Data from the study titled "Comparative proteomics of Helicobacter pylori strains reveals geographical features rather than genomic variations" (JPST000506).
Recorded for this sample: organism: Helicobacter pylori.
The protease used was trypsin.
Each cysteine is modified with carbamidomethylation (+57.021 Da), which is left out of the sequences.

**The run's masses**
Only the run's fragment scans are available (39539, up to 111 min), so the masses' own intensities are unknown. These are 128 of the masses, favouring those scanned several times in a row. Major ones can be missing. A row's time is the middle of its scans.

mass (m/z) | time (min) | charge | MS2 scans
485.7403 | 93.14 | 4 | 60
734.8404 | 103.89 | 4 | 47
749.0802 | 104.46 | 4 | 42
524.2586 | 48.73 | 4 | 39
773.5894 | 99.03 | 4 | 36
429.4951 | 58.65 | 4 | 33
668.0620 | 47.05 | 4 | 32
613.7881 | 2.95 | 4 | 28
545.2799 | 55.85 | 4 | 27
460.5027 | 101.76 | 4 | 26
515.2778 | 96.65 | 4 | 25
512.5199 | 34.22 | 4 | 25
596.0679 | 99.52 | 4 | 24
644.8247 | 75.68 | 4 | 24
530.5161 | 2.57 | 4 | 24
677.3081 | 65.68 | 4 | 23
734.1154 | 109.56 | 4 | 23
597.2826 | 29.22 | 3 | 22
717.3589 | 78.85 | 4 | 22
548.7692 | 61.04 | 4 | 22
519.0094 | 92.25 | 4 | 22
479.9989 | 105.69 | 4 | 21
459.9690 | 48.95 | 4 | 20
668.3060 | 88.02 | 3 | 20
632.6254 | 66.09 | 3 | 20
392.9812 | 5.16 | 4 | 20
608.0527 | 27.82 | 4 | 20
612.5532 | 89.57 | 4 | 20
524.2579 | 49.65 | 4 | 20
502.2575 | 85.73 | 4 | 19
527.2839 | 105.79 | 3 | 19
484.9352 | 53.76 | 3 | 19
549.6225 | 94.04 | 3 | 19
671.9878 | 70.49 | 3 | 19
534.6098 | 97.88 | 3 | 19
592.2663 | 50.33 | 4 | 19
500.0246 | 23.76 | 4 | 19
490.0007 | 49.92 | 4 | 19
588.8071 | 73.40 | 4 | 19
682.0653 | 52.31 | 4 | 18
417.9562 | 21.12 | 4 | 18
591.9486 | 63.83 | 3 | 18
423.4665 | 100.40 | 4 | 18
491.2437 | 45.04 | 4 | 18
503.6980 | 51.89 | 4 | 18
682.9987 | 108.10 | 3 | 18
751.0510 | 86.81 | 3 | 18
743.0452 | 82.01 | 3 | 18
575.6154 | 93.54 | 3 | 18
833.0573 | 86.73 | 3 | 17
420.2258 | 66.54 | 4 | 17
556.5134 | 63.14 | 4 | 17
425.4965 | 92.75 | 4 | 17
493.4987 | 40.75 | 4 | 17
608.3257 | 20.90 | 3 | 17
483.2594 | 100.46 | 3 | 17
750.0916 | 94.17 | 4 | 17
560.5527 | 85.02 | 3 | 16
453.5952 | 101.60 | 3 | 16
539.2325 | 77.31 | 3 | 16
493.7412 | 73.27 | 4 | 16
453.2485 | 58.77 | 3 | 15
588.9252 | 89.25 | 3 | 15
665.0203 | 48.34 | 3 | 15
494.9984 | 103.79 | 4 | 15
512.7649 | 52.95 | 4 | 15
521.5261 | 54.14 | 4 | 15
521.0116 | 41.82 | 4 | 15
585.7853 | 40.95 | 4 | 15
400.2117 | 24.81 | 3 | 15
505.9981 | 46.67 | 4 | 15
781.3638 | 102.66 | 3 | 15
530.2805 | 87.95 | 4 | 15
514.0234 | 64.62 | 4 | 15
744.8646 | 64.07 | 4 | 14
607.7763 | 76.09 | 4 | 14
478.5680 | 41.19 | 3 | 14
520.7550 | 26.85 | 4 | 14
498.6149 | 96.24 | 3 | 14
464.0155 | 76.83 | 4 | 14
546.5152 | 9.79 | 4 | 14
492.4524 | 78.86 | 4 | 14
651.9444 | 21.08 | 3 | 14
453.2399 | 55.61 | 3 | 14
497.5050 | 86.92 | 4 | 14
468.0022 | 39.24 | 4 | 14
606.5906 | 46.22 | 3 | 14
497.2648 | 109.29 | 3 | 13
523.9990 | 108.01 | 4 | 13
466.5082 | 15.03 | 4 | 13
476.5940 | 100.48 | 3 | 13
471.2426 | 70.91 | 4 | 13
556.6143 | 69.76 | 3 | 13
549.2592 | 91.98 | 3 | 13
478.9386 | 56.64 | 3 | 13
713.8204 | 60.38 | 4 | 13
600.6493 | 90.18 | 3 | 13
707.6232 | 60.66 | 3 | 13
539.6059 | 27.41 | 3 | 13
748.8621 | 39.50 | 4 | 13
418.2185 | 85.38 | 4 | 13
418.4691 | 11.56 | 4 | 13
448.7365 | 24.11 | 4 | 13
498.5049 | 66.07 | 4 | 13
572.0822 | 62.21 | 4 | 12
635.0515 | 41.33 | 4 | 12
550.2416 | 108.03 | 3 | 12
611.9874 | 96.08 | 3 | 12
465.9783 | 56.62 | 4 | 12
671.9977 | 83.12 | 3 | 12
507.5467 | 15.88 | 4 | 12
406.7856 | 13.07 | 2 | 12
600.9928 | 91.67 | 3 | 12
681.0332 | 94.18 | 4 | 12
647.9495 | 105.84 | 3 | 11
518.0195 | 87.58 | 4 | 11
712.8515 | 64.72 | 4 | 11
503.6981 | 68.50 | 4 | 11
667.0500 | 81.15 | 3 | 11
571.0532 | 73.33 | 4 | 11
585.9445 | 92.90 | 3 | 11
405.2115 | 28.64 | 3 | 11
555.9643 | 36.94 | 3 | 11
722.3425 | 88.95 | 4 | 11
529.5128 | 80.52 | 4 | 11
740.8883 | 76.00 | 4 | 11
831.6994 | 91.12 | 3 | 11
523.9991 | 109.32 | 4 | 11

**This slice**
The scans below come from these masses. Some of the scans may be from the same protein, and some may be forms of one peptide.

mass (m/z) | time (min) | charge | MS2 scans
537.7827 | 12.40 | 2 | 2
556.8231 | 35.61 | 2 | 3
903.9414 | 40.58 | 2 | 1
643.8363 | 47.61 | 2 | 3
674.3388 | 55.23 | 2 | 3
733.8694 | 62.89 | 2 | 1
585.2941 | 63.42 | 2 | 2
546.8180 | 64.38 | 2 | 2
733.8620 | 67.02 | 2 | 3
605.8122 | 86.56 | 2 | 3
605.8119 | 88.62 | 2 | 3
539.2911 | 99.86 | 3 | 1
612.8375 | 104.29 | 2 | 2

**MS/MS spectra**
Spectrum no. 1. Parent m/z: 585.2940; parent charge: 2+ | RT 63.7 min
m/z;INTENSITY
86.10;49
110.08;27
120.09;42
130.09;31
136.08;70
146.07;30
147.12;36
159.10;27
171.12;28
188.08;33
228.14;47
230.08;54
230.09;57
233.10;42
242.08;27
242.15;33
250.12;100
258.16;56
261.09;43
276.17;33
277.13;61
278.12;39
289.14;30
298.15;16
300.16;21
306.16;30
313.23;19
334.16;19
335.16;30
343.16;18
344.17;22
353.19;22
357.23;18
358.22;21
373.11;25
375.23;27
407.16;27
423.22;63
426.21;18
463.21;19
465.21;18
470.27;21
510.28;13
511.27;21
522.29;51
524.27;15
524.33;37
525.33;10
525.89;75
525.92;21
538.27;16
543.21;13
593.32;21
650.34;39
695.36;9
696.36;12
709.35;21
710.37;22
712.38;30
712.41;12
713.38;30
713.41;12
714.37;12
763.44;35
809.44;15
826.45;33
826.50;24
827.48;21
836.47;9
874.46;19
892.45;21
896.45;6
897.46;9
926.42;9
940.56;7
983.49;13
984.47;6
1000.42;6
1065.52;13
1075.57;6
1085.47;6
Interpreted peaks:
m/z 130.09: y(1)-NH3
m/z 147.12: y(1)
m/z 228.14: GAV internal
m/z 242.15: LGA internal
m/z 250.12: a(2)
m/z 261.09: b(2)-NH3
m/z 278.12: b(2)
m/z 300.16: ELG internal
m/z 407.16: b(3)
m/z 423.22: y(3)
m/z 522.29: y(4)
m/z 593.32: y(5)
m/z 650.34: y(6)
m/z 763.44: y(7)
m/z 874.46: y(8)-H2O
m/z 892.45: y(8)
Hits:
1) NYELGAVFEK [99%]

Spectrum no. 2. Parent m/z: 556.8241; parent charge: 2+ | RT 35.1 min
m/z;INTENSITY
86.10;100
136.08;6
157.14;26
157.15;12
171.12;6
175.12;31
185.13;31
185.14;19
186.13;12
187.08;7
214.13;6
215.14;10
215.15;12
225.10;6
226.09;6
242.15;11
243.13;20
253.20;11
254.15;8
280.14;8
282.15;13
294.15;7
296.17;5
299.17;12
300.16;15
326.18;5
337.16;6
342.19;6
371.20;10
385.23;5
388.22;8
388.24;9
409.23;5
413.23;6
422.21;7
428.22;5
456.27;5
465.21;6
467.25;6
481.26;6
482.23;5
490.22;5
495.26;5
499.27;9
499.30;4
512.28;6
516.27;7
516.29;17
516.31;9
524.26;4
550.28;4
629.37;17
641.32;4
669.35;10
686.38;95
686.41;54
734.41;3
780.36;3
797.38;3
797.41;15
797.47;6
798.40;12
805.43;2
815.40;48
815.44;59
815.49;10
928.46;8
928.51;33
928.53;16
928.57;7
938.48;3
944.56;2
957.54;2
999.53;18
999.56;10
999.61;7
Interpreted peaks:
m/z 157.14: a(2)
m/z 175.12: y(1)
m/z 185.13: b(2)
m/z 282.15: IEG-H2O internal
m/z 299.17: GLQ internal
m/z 300.16: IEG internal
m/z 371.20: y(3)-NH3
m/z 388.22: y(3)
m/z 428.22: EGLQ internal
m/z 499.27: y(4)-NH3
m/z 516.29: y(4)
m/z 629.37: y(5)
m/z 669.35: y(6)-NH3
m/z 686.41: y(6)
m/z 797.41: y(7)-H2O
m/z 798.40: y(7)-NH3
m/z 815.44: y(7)
m/z 928.53: y(8)
m/z 999.56: y(9)
Hits:
1) LAIEGLQNVR [99%]

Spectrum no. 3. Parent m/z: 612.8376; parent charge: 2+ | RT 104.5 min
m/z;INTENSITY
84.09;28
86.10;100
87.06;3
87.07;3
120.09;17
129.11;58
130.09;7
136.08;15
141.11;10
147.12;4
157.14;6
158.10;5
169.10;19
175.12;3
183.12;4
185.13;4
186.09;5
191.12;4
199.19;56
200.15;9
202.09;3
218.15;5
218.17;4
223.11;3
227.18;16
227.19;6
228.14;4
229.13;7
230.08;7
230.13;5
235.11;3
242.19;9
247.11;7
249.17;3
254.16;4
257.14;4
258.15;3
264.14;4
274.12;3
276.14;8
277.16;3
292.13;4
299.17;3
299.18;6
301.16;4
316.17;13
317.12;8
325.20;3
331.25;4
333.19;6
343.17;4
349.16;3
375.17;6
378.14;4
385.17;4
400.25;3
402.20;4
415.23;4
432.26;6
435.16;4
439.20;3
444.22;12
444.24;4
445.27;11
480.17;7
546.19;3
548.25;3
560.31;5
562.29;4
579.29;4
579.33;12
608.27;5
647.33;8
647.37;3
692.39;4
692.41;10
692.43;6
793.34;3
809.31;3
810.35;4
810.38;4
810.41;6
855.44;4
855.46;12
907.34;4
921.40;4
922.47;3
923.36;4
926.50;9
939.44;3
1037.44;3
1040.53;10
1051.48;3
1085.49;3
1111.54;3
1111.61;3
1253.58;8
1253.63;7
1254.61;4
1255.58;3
Interpreted peaks:
m/z 175.12: y(1)
m/z 185.13: b(2)
m/z 299.17: b(3)
m/z 415.23: y(4)-NH3
m/z 432.26: y(4)
m/z 562.29: y(5)-NH3
m/z 579.33: y(5)
m/z 692.41: y(6)
m/z 855.46: y(7)
m/z 926.50: y(8)
m/z 1040.53: y(9)
m/z 1111.61: y(10)
Hits:
1) LANAYLFSGLR [90%]
Looks chimeric with: ILLLKPAFQYSDNIAK (3+), giving y(1) 147.12, y(2) 218.15, b(2) 227.18, y(4) 445.27, y(5) 560.31, y(7) 810.41, y(11) 1253.63

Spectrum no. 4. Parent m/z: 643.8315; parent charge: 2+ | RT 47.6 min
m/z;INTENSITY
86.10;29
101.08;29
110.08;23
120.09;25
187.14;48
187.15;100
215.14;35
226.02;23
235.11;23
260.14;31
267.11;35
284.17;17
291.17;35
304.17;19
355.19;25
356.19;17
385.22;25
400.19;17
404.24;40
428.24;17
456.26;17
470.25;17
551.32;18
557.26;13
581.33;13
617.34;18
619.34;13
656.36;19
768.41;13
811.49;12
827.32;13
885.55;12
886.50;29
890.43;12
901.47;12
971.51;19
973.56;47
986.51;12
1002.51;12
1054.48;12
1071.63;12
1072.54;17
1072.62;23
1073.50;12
Interpreted peaks:
m/z 187.14: a(2)
m/z 215.14: b(2)
m/z 284.17: y(2)
m/z 385.22: y(3)
m/z 456.26: y(4)
m/z 551.32: y(5)-H2O
m/z 656.36: y(6)
m/z 971.51: y(8)
m/z 1072.54: y(9)
Hits:
1) TLTWESLATHK [99%]

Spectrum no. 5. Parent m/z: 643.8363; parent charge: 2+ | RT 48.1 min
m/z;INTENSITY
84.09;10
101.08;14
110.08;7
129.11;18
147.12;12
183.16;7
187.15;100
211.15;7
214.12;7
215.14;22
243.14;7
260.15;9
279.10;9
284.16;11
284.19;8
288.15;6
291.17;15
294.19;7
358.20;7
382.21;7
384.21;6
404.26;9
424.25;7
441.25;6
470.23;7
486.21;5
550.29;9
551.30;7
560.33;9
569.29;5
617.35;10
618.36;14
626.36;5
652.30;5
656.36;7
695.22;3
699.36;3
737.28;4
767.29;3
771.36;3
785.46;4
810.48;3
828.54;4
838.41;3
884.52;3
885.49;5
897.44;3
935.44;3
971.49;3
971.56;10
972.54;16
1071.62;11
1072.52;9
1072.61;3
Same precursor as scan 4. Shared peaks include that scan's b(2), y(2), y(6) and y(9).
Interpreted peaks:
m/z 147.12: y(1)
m/z 187.15: a(2)
m/z 215.14: b(2)
m/z 284.16: y(2)
m/z 384.21: y(7)-H2O++
m/z 551.30: y(5)-H2O
m/z 656.36: y(6)
m/z 971.49: y(8)
m/z 1072.52: y(9)
Hits:
1) TLTWESLATHK [99%]
Looks chimeric with: TIVSGPIGGVIGSK (2+), giving y(3) 291.17, y(6) 560.33, y(7) 617.35, y(10) 884.52

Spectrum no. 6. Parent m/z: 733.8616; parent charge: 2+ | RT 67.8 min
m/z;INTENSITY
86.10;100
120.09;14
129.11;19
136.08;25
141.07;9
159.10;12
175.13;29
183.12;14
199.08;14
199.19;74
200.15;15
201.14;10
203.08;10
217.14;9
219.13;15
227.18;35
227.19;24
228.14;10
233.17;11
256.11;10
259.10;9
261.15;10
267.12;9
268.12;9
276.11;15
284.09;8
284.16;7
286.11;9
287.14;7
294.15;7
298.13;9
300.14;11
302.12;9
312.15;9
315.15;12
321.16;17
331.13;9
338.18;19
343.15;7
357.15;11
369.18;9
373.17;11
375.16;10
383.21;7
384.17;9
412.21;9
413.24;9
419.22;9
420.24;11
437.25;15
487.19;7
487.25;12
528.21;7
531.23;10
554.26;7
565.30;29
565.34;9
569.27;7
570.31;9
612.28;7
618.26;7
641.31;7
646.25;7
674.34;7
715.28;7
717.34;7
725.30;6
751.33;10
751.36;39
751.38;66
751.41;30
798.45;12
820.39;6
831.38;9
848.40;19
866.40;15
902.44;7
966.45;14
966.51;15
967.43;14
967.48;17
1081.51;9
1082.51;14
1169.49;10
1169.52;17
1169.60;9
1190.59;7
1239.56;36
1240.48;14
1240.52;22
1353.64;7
Interpreted peaks:
m/z 199.19: a(2)
m/z 227.18: b(2)
m/z 321.16: y(2)-NH3
m/z 338.18: y(2)
m/z 437.25: y(3)
m/z 565.30: y(4)
m/z 612.28: y(10)-NH3++
m/z 751.38: y(5)
m/z 866.40: y(6)
m/z 902.44: b(8)
m/z 967.48: y(7)
m/z 1082.51: y(8)
m/z 1169.52: y(9)
m/z 1240.52: y(10)
m/z 1353.64: y(11)
Hits:
1) LLASDTN[+0.9840]WQVYR [98%]

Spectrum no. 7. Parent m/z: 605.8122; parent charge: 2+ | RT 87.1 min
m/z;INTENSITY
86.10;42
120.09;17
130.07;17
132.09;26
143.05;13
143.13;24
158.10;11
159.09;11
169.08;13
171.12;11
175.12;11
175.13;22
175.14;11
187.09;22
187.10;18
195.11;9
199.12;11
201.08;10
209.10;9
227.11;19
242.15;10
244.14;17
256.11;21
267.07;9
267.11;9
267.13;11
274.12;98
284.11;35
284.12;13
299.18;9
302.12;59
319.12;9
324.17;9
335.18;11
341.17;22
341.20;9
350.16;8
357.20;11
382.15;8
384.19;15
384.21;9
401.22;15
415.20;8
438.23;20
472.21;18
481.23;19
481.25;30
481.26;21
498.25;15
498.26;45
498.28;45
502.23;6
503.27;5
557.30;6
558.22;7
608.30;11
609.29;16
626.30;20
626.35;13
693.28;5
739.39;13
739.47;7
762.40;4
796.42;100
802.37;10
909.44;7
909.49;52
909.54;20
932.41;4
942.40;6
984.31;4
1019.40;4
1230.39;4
Interpreted peaks:
m/z 158.10: y(1)-NH3
m/z 159.09: Imm-W
m/z 175.12: y(1)
m/z 195.11: PP internal
m/z 242.15: IQ internal
m/z 274.12: a(2)
m/z 284.11: b(2)-H2O
m/z 302.12: b(2)
m/z 384.19: y(3)-NH3
m/z 401.22: y(3)
m/z 415.20: b(3)
m/z 472.21: b(4)
m/z 481.25: y(4)-NH3
m/z 498.26: y(4)
m/z 608.30: y(5)-H2O
m/z 609.29: y(5)-NH3
m/z 626.35: y(5)
m/z 739.39: y(6)
m/z 796.42: y(7)
m/z 909.49: y(8)
Hits:
1) DWLGIQPPER [99%]

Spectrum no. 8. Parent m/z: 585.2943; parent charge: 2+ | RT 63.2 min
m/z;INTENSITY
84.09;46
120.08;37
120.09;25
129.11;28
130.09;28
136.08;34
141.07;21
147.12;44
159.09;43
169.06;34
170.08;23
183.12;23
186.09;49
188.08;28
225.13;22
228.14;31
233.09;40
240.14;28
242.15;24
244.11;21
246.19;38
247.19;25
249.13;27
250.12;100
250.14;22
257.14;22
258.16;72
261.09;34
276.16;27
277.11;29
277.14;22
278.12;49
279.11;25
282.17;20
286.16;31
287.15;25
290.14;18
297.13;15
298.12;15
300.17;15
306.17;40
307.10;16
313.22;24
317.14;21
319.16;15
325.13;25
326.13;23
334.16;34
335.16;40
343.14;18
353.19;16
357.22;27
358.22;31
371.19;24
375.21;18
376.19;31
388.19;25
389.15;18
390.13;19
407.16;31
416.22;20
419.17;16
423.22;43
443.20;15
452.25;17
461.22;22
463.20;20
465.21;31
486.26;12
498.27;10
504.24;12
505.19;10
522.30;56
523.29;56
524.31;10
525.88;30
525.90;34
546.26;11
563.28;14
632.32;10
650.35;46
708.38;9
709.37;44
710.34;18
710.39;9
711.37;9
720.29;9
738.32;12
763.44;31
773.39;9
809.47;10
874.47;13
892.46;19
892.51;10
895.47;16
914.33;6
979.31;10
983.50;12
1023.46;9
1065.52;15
Same precursor as scan 1. Recurring here: that scan's b(2), b(3), y(1), y(3), y(4), y(6), y(7) and y(8).
Interpreted peaks:
m/z 120.08: Imm-F
m/z 129.11: y(1)-H2O
m/z 147.12: y(1)
m/z 242.15: LGA internal
m/z 250.12: a(2)
m/z 261.09: b(2)-NH3
m/z 276.16: y(2)
m/z 278.12: b(2)
m/z 371.19: ELGA internal
m/z 376.19: VFE internal
m/z 389.15: b(3)-H2O
m/z 390.13: b(3)-NH3
m/z 407.16: b(3)
m/z 423.22: y(3)
m/z 522.30: y(4)
m/z 632.32: y(6)-H2O
m/z 650.35: y(6)
m/z 763.44: y(7)
m/z 874.47: y(8)-H2O
m/z 892.46: y(8)
m/z 1023.46: b(9)
Hits:
1) NYELGAVFEK [99%]

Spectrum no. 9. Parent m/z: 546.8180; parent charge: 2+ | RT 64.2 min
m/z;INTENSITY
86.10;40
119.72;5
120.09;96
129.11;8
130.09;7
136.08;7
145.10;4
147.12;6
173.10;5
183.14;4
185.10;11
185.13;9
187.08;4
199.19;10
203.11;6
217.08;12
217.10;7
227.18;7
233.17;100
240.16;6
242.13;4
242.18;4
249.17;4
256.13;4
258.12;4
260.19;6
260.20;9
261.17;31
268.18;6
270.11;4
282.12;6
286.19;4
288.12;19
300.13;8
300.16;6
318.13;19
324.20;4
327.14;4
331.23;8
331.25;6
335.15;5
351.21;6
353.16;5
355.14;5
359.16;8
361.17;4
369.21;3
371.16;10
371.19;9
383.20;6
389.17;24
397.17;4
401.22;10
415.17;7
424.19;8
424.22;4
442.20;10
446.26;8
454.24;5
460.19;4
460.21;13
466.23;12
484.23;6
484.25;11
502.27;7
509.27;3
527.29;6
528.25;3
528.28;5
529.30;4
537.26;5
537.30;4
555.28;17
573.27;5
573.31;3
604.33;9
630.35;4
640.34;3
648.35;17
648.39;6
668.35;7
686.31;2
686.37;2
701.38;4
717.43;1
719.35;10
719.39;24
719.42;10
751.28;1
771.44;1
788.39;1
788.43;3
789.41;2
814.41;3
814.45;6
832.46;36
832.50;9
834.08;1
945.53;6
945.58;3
Interpreted peaks:
m/z 130.09: y(1)-NH3
m/z 147.12: y(1)
m/z 233.17: a(2)
m/z 242.18: y(2)-H2O
m/z 260.19: y(2)
m/z 261.17: b(2)
m/z 331.23: y(3)
m/z 446.26: y(4)
m/z 529.30: y(5)-H2O
m/z 630.35: y(6)-H2O
m/z 648.35: y(6)
m/z 701.38: y(7)-H2O
m/z 719.39: y(7)
m/z 814.45: y(8)-H2O
m/z 832.46: y(8)
m/z 945.58: y(9)
Hits:
1) FLLATTDALK [99%]

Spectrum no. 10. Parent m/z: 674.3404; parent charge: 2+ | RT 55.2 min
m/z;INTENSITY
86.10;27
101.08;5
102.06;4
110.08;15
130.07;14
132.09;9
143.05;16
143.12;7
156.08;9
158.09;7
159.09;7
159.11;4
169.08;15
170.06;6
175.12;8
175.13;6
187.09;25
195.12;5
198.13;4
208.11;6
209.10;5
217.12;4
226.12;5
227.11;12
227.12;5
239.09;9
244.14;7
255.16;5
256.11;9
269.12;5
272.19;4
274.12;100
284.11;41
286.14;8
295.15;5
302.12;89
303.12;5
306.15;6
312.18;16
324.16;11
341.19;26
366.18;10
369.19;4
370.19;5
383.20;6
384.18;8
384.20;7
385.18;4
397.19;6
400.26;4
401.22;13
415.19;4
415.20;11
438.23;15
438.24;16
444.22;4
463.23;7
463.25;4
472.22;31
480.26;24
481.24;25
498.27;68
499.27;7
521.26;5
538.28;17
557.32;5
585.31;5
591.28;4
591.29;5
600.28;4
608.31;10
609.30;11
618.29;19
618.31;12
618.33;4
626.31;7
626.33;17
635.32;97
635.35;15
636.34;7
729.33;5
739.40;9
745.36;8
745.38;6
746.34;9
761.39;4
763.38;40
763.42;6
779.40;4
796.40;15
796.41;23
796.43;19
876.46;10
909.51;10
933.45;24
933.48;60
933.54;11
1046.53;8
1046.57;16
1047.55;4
Compared with scan 7, this peptide measures about 137.06 Da heavier. The peaks in common include scan 7's b(2), b(3) and b(4). Shifted by that mass: scan 7's y(1) to 312.18 (y(2) here), y(3) to 538.28 (y(4) here), y(4) to 635.32 (y(5) here), y(6) to 876.46 (y(7) here), y(7) to 933.48 (y(8) here).
Interpreted peaks:
m/z 159.09: Imm-W
m/z 209.10: PE-H2O internal
m/z 227.11: PE internal
m/z 274.12: a(2)
m/z 284.11: b(2)-H2O
m/z 295.15: y(2)-NH3
m/z 302.12: b(2)
m/z 303.12: b(2) iso1
m/z 312.18: y(2)
m/z 383.20: PER internal
m/z 397.19: b(3)-H2O
m/z 415.20: b(3)
m/z 444.22: a(4)
m/z 472.22: b(4)
m/z 480.26: PPER internal
m/z 521.26: y(4)-NH3
m/z 538.28: y(4)
m/z 585.31: b(5)
m/z 608.31: y(10)-NH3++
m/z 618.29: y(5)-NH3
m/z 635.32: y(5)
m/z 745.38: y(6)-H2O
m/z 746.34: y(6)-NH3
m/z 763.38: y(6)
m/z 876.46: y(7)
m/z 933.48: y(8)
m/z 1046.57: y(9)
Hits:
1) DWLGIQPPERH [99%]

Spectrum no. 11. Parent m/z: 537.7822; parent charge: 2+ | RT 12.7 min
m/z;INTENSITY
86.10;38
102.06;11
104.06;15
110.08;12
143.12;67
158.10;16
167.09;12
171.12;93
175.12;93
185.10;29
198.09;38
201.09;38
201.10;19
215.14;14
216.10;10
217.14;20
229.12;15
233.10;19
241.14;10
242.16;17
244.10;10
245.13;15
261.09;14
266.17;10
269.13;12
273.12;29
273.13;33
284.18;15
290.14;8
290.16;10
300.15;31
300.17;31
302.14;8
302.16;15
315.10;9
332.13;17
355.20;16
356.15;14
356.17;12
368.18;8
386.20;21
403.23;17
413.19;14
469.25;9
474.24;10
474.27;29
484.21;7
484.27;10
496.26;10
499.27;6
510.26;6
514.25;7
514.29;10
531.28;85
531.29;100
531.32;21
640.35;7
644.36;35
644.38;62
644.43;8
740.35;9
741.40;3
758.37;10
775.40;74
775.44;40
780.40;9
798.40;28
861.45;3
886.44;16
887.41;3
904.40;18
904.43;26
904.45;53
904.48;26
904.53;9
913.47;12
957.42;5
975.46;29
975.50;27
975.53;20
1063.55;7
Interpreted peaks:
m/z 102.06: Imm-E
m/z 143.12: a(2)
m/z 158.10: y(1)-NH3
m/z 171.12: b(2)
m/z 175.12: y(1)
m/z 201.09: AE internal
m/z 217.14: ML-CO internal
m/z 229.12: ID internal
m/z 233.10: EM-CO internal
m/z 242.16: LGA internal
m/z 245.13: ML internal
m/z 261.09: EM internal
m/z 273.12: y(2)-NH3
m/z 290.14: y(2)
m/z 300.15: b(3)
m/z 332.13: AEM internal
m/z 386.20: y(3)-NH3
m/z 403.23: y(3)
m/z 413.19: b(4)-H2O
m/z 474.27: y(4)
m/z 514.25: y(5)-NH3
m/z 531.29: y(5)
m/z 644.38: y(6)
m/z 758.37: y(7)-NH3
m/z 775.40: y(7)
m/z 886.44: y(8)-H2O
m/z 887.41: y(8)-NH3
m/z 904.45: y(8)
m/z 975.50: y(9)
Hits:
1) VAEMLGAIDR [99%]

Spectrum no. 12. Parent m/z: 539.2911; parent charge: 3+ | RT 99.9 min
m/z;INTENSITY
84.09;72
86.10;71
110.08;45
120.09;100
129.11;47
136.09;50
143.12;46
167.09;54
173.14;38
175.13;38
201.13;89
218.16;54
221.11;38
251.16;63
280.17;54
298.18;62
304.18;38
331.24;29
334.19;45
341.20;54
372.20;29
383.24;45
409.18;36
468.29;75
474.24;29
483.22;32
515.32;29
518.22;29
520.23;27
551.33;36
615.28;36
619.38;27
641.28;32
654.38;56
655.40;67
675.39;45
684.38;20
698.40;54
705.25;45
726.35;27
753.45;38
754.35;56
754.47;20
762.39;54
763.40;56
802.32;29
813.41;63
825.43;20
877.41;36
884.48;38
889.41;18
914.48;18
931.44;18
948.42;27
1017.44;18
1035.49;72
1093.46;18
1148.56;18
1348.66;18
Interpreted peaks:
m/z 143.12: a(2)
m/z 218.16: y(2)
m/z 331.24: y(3)
m/z 468.29: b(5)
m/z 551.33: y(5)-CH4SO
m/z 698.40: y(6)-CH4SO
m/z 726.35: b(14)-H2O++
m/z 762.39: y(6)
m/z 813.41: y(7)-CH4SO
m/z 877.41: y(7)
m/z 931.44: y(8)-NH3
m/z 1017.44: y(9)-H2O
m/z 1035.49: y(9)
m/z 1148.56: b(11)
m/z 1348.66: y(12)
Hits:
1) VAPSLLSADFM[+15.9949]HLAK [99%]

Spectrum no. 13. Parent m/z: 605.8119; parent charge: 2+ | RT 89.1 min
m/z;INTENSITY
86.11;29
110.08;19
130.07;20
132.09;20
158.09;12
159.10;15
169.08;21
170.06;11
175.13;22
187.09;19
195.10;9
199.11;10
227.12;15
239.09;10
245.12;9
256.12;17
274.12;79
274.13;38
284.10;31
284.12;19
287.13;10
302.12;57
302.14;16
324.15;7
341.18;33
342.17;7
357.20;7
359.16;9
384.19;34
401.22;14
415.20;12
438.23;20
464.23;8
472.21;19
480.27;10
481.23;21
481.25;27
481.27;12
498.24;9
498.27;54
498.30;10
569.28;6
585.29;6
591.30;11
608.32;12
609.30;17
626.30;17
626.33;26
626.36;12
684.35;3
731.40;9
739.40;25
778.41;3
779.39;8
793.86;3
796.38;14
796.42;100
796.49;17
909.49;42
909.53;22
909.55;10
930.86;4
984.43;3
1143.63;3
The same precursor as scan 7, but 2 min later. Recurring here: that scan's b(2), b(3), b(4), y(3), y(4), y(6) and y(7).
Interpreted peaks:
m/z 158.09: y(1)-NH3
m/z 274.12: a(2)
m/z 284.10: b(2)-H2O
m/z 287.13: y(2)-NH3
m/z 302.12: b(2)
m/z 324.15: PPE internal
m/z 384.19: y(3)-NH3
m/z 401.22: y(3)
m/z 415.20: b(3)
m/z 472.21: b(4)
m/z 480.27: y(4)-H2O
m/z 481.25: y(4)-NH3
m/z 498.27: y(4)
m/z 585.29: b(5)
m/z 608.32: y(5)-H2O
m/z 609.30: y(5)-NH3
m/z 626.33: y(5)
m/z 739.40: y(6)
m/z 778.41: y(7)-H2O
m/z 779.39: y(7)-NH3
m/z 796.42: y(7)
m/z 909.53: y(8)
Hits:
1) DWLGIQPPER [99%]

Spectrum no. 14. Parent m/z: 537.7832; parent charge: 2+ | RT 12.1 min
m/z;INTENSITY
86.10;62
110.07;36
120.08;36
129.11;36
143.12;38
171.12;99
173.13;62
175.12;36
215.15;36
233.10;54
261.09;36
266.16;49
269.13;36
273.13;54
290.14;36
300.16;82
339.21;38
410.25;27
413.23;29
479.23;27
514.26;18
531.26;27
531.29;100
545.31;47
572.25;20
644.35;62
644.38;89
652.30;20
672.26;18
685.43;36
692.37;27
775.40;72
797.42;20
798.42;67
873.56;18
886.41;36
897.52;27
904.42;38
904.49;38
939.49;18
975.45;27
Same precursor as scan 11. The peaks in common include scan 11's b(2), b(3), y(1), y(2), y(5), y(6) and y(7).
Interpreted peaks:
m/z 143.12: a(2)
m/z 171.12: b(2)
m/z 175.12: y(1)
m/z 266.16: y(5)++
m/z 273.13: y(2)-NH3
m/z 290.14: y(2)
m/z 300.16: b(3)
m/z 479.23: y(9)-H2O++
m/z 514.26: y(5)-NH3
m/z 531.29: y(5)
m/z 644.38: y(6)
m/z 775.40: y(7)
m/z 886.41: y(8)-H2O
m/z 904.49: y(8)
Hits:
1) VAEMLGAIDR [99%]

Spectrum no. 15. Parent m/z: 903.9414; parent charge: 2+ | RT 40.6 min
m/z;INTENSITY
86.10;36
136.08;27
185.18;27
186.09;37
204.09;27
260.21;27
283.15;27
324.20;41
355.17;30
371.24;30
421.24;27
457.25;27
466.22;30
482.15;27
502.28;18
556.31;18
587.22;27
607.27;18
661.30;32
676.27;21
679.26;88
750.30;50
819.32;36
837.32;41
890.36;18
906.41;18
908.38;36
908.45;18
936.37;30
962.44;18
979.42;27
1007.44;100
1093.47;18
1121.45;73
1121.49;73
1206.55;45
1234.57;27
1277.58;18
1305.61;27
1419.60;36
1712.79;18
Interpreted peaks:
m/z 136.08: Imm-Y
m/z 186.09: AN internal
m/z 260.21: y(2)
m/z 371.24: y(3)-NH3
m/z 502.28: y(4)
m/z 556.31: y(5)-NH3
m/z 679.26: b(5)
m/z 750.30: b(6)
m/z 819.32: b(7)-H2O
m/z 837.32: b(7)
m/z 936.37: b(8)
m/z 1007.44: b(9)
m/z 1093.47: a(10)
m/z 1121.49: b(10)
m/z 1206.55: a(11)
m/z 1234.57: b(11)
m/z 1305.61: b(12)
m/z 1419.60: b(13)
Hits:
1) YERDDASVANIANQLK [99%]

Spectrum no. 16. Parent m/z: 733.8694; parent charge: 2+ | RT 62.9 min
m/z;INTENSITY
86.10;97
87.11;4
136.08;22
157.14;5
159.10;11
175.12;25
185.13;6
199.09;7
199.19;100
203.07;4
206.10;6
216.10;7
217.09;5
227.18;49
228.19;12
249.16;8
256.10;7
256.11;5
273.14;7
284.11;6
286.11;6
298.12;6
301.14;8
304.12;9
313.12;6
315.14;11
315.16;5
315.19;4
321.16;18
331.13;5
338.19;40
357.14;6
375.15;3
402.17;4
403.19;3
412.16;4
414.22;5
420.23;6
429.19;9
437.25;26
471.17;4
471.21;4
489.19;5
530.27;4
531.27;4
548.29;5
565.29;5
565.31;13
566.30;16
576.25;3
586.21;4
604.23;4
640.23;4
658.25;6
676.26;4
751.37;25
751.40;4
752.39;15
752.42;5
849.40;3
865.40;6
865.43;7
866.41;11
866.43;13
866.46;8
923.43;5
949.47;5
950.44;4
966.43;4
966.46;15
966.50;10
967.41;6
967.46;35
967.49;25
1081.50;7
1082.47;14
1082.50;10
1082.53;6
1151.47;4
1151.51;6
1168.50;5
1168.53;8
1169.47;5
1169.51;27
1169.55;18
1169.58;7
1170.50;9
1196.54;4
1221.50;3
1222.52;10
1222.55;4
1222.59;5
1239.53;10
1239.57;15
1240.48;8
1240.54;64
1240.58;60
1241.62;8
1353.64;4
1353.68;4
The same precursor as scan 6, but 5 min earlier. A modification may sit on another residue here, which would move the fragments between the two sites. Recurring here: that scan's b(2), y(2), y(3), y(6), y(7), y(8), y(9) and y(11).
Interpreted peaks:
m/z 175.12: y(1)
m/z 199.19: a(2)
m/z 227.18: b(2)
m/z 286.11: SDT-H2O internal
m/z 304.12: SDT internal
m/z 313.12: DTN-H2O internal
m/z 321.16: y(2)-NH3
m/z 331.13: DTN internal
m/z 338.19: y(2)
m/z 420.23: y(3)-NH3
m/z 437.25: y(3)
m/z 548.29: y(4)-H2O
m/z 566.30: y(4)
m/z 576.25: y(9)-H2O++
m/z 752.39: y(5)
m/z 849.40: y(6)-NH3
m/z 866.41: y(6)
m/z 949.47: y(7)-H2O
m/z 950.44: y(7)-NH3
m/z 967.46: y(7)
m/z 1082.50: y(8)
m/z 1151.51: y(9)-H2O
m/z 1169.51: y(9)
m/z 1170.50: y(9) iso1
m/z 1222.55: y(10)-H2O
m/z 1240.58: y(10)
m/z 1353.64: y(11)
Hits:
1) LLASDTNWQ[+0.9840]VYR [80%]
2) LLASDTN[+0.9840]WQVYR [15%]
The doubt is over which residue is modified.

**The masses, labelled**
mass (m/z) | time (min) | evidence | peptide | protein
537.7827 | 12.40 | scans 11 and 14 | VAEMLGAIDR | dnaX
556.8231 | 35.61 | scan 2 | LAIEGLQNVR | rpe
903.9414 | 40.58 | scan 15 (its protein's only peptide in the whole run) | YERDDASVANIANQLK | Twin-arginine translocation signal domain-containing protein (A0A7K1P1L5) (rests on one peptide)
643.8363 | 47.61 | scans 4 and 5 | TLTWESLATHK | a variant or close relative of dnaX
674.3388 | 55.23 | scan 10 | DWLGIQPPERH | Acetone carboxylase subunit gamma (A0A0L6D698)
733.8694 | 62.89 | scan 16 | LLASDTNWQ[+0.9840]VYR (site uncertain) | Acetone carboxylase subunit gamma (A0A0L6D698)
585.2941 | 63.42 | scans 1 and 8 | NYELGAVFEK | dnaX
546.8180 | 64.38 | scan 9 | FLLATTDALK | dnaX
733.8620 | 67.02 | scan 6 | LLASDTN[+0.9840]WQVYR | Acetone carboxylase subunit gamma (A0A0L6D698)
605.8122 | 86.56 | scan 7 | DWLGIQPPER | Acetone carboxylase subunit gamma (A0A0L6D698)
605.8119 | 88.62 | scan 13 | DWLGIQPPER | Acetone carboxylase subunit gamma (A0A0L6D698)
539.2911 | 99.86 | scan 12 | VAPSLLSADFM[+15.9949]HLAK | rpe
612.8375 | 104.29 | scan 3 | LANAYLFSGLR | dnaX

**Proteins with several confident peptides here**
- Scans 1, 3, 4, 5, 8, 9, 11 and 14: 5 peptides of DNA polymerase III subunit gamma/tau (dnaX, O25419) or of its close relatives.
- Scans 2 and 12: 2 peptides of Ribulose-phosphate 3-epimerase (rpe, A0A0L6D358). These scans cover residues 3-17 and 204-213 of its 217 residues.
- Scans 6, 7, 10, 13 and 16: 3 peptides of Acetone carboxylase subunit gamma (BIZ48_03335, A0A0L6D698). These scans cover residues 109-120 and 156-166 of its 166 residues.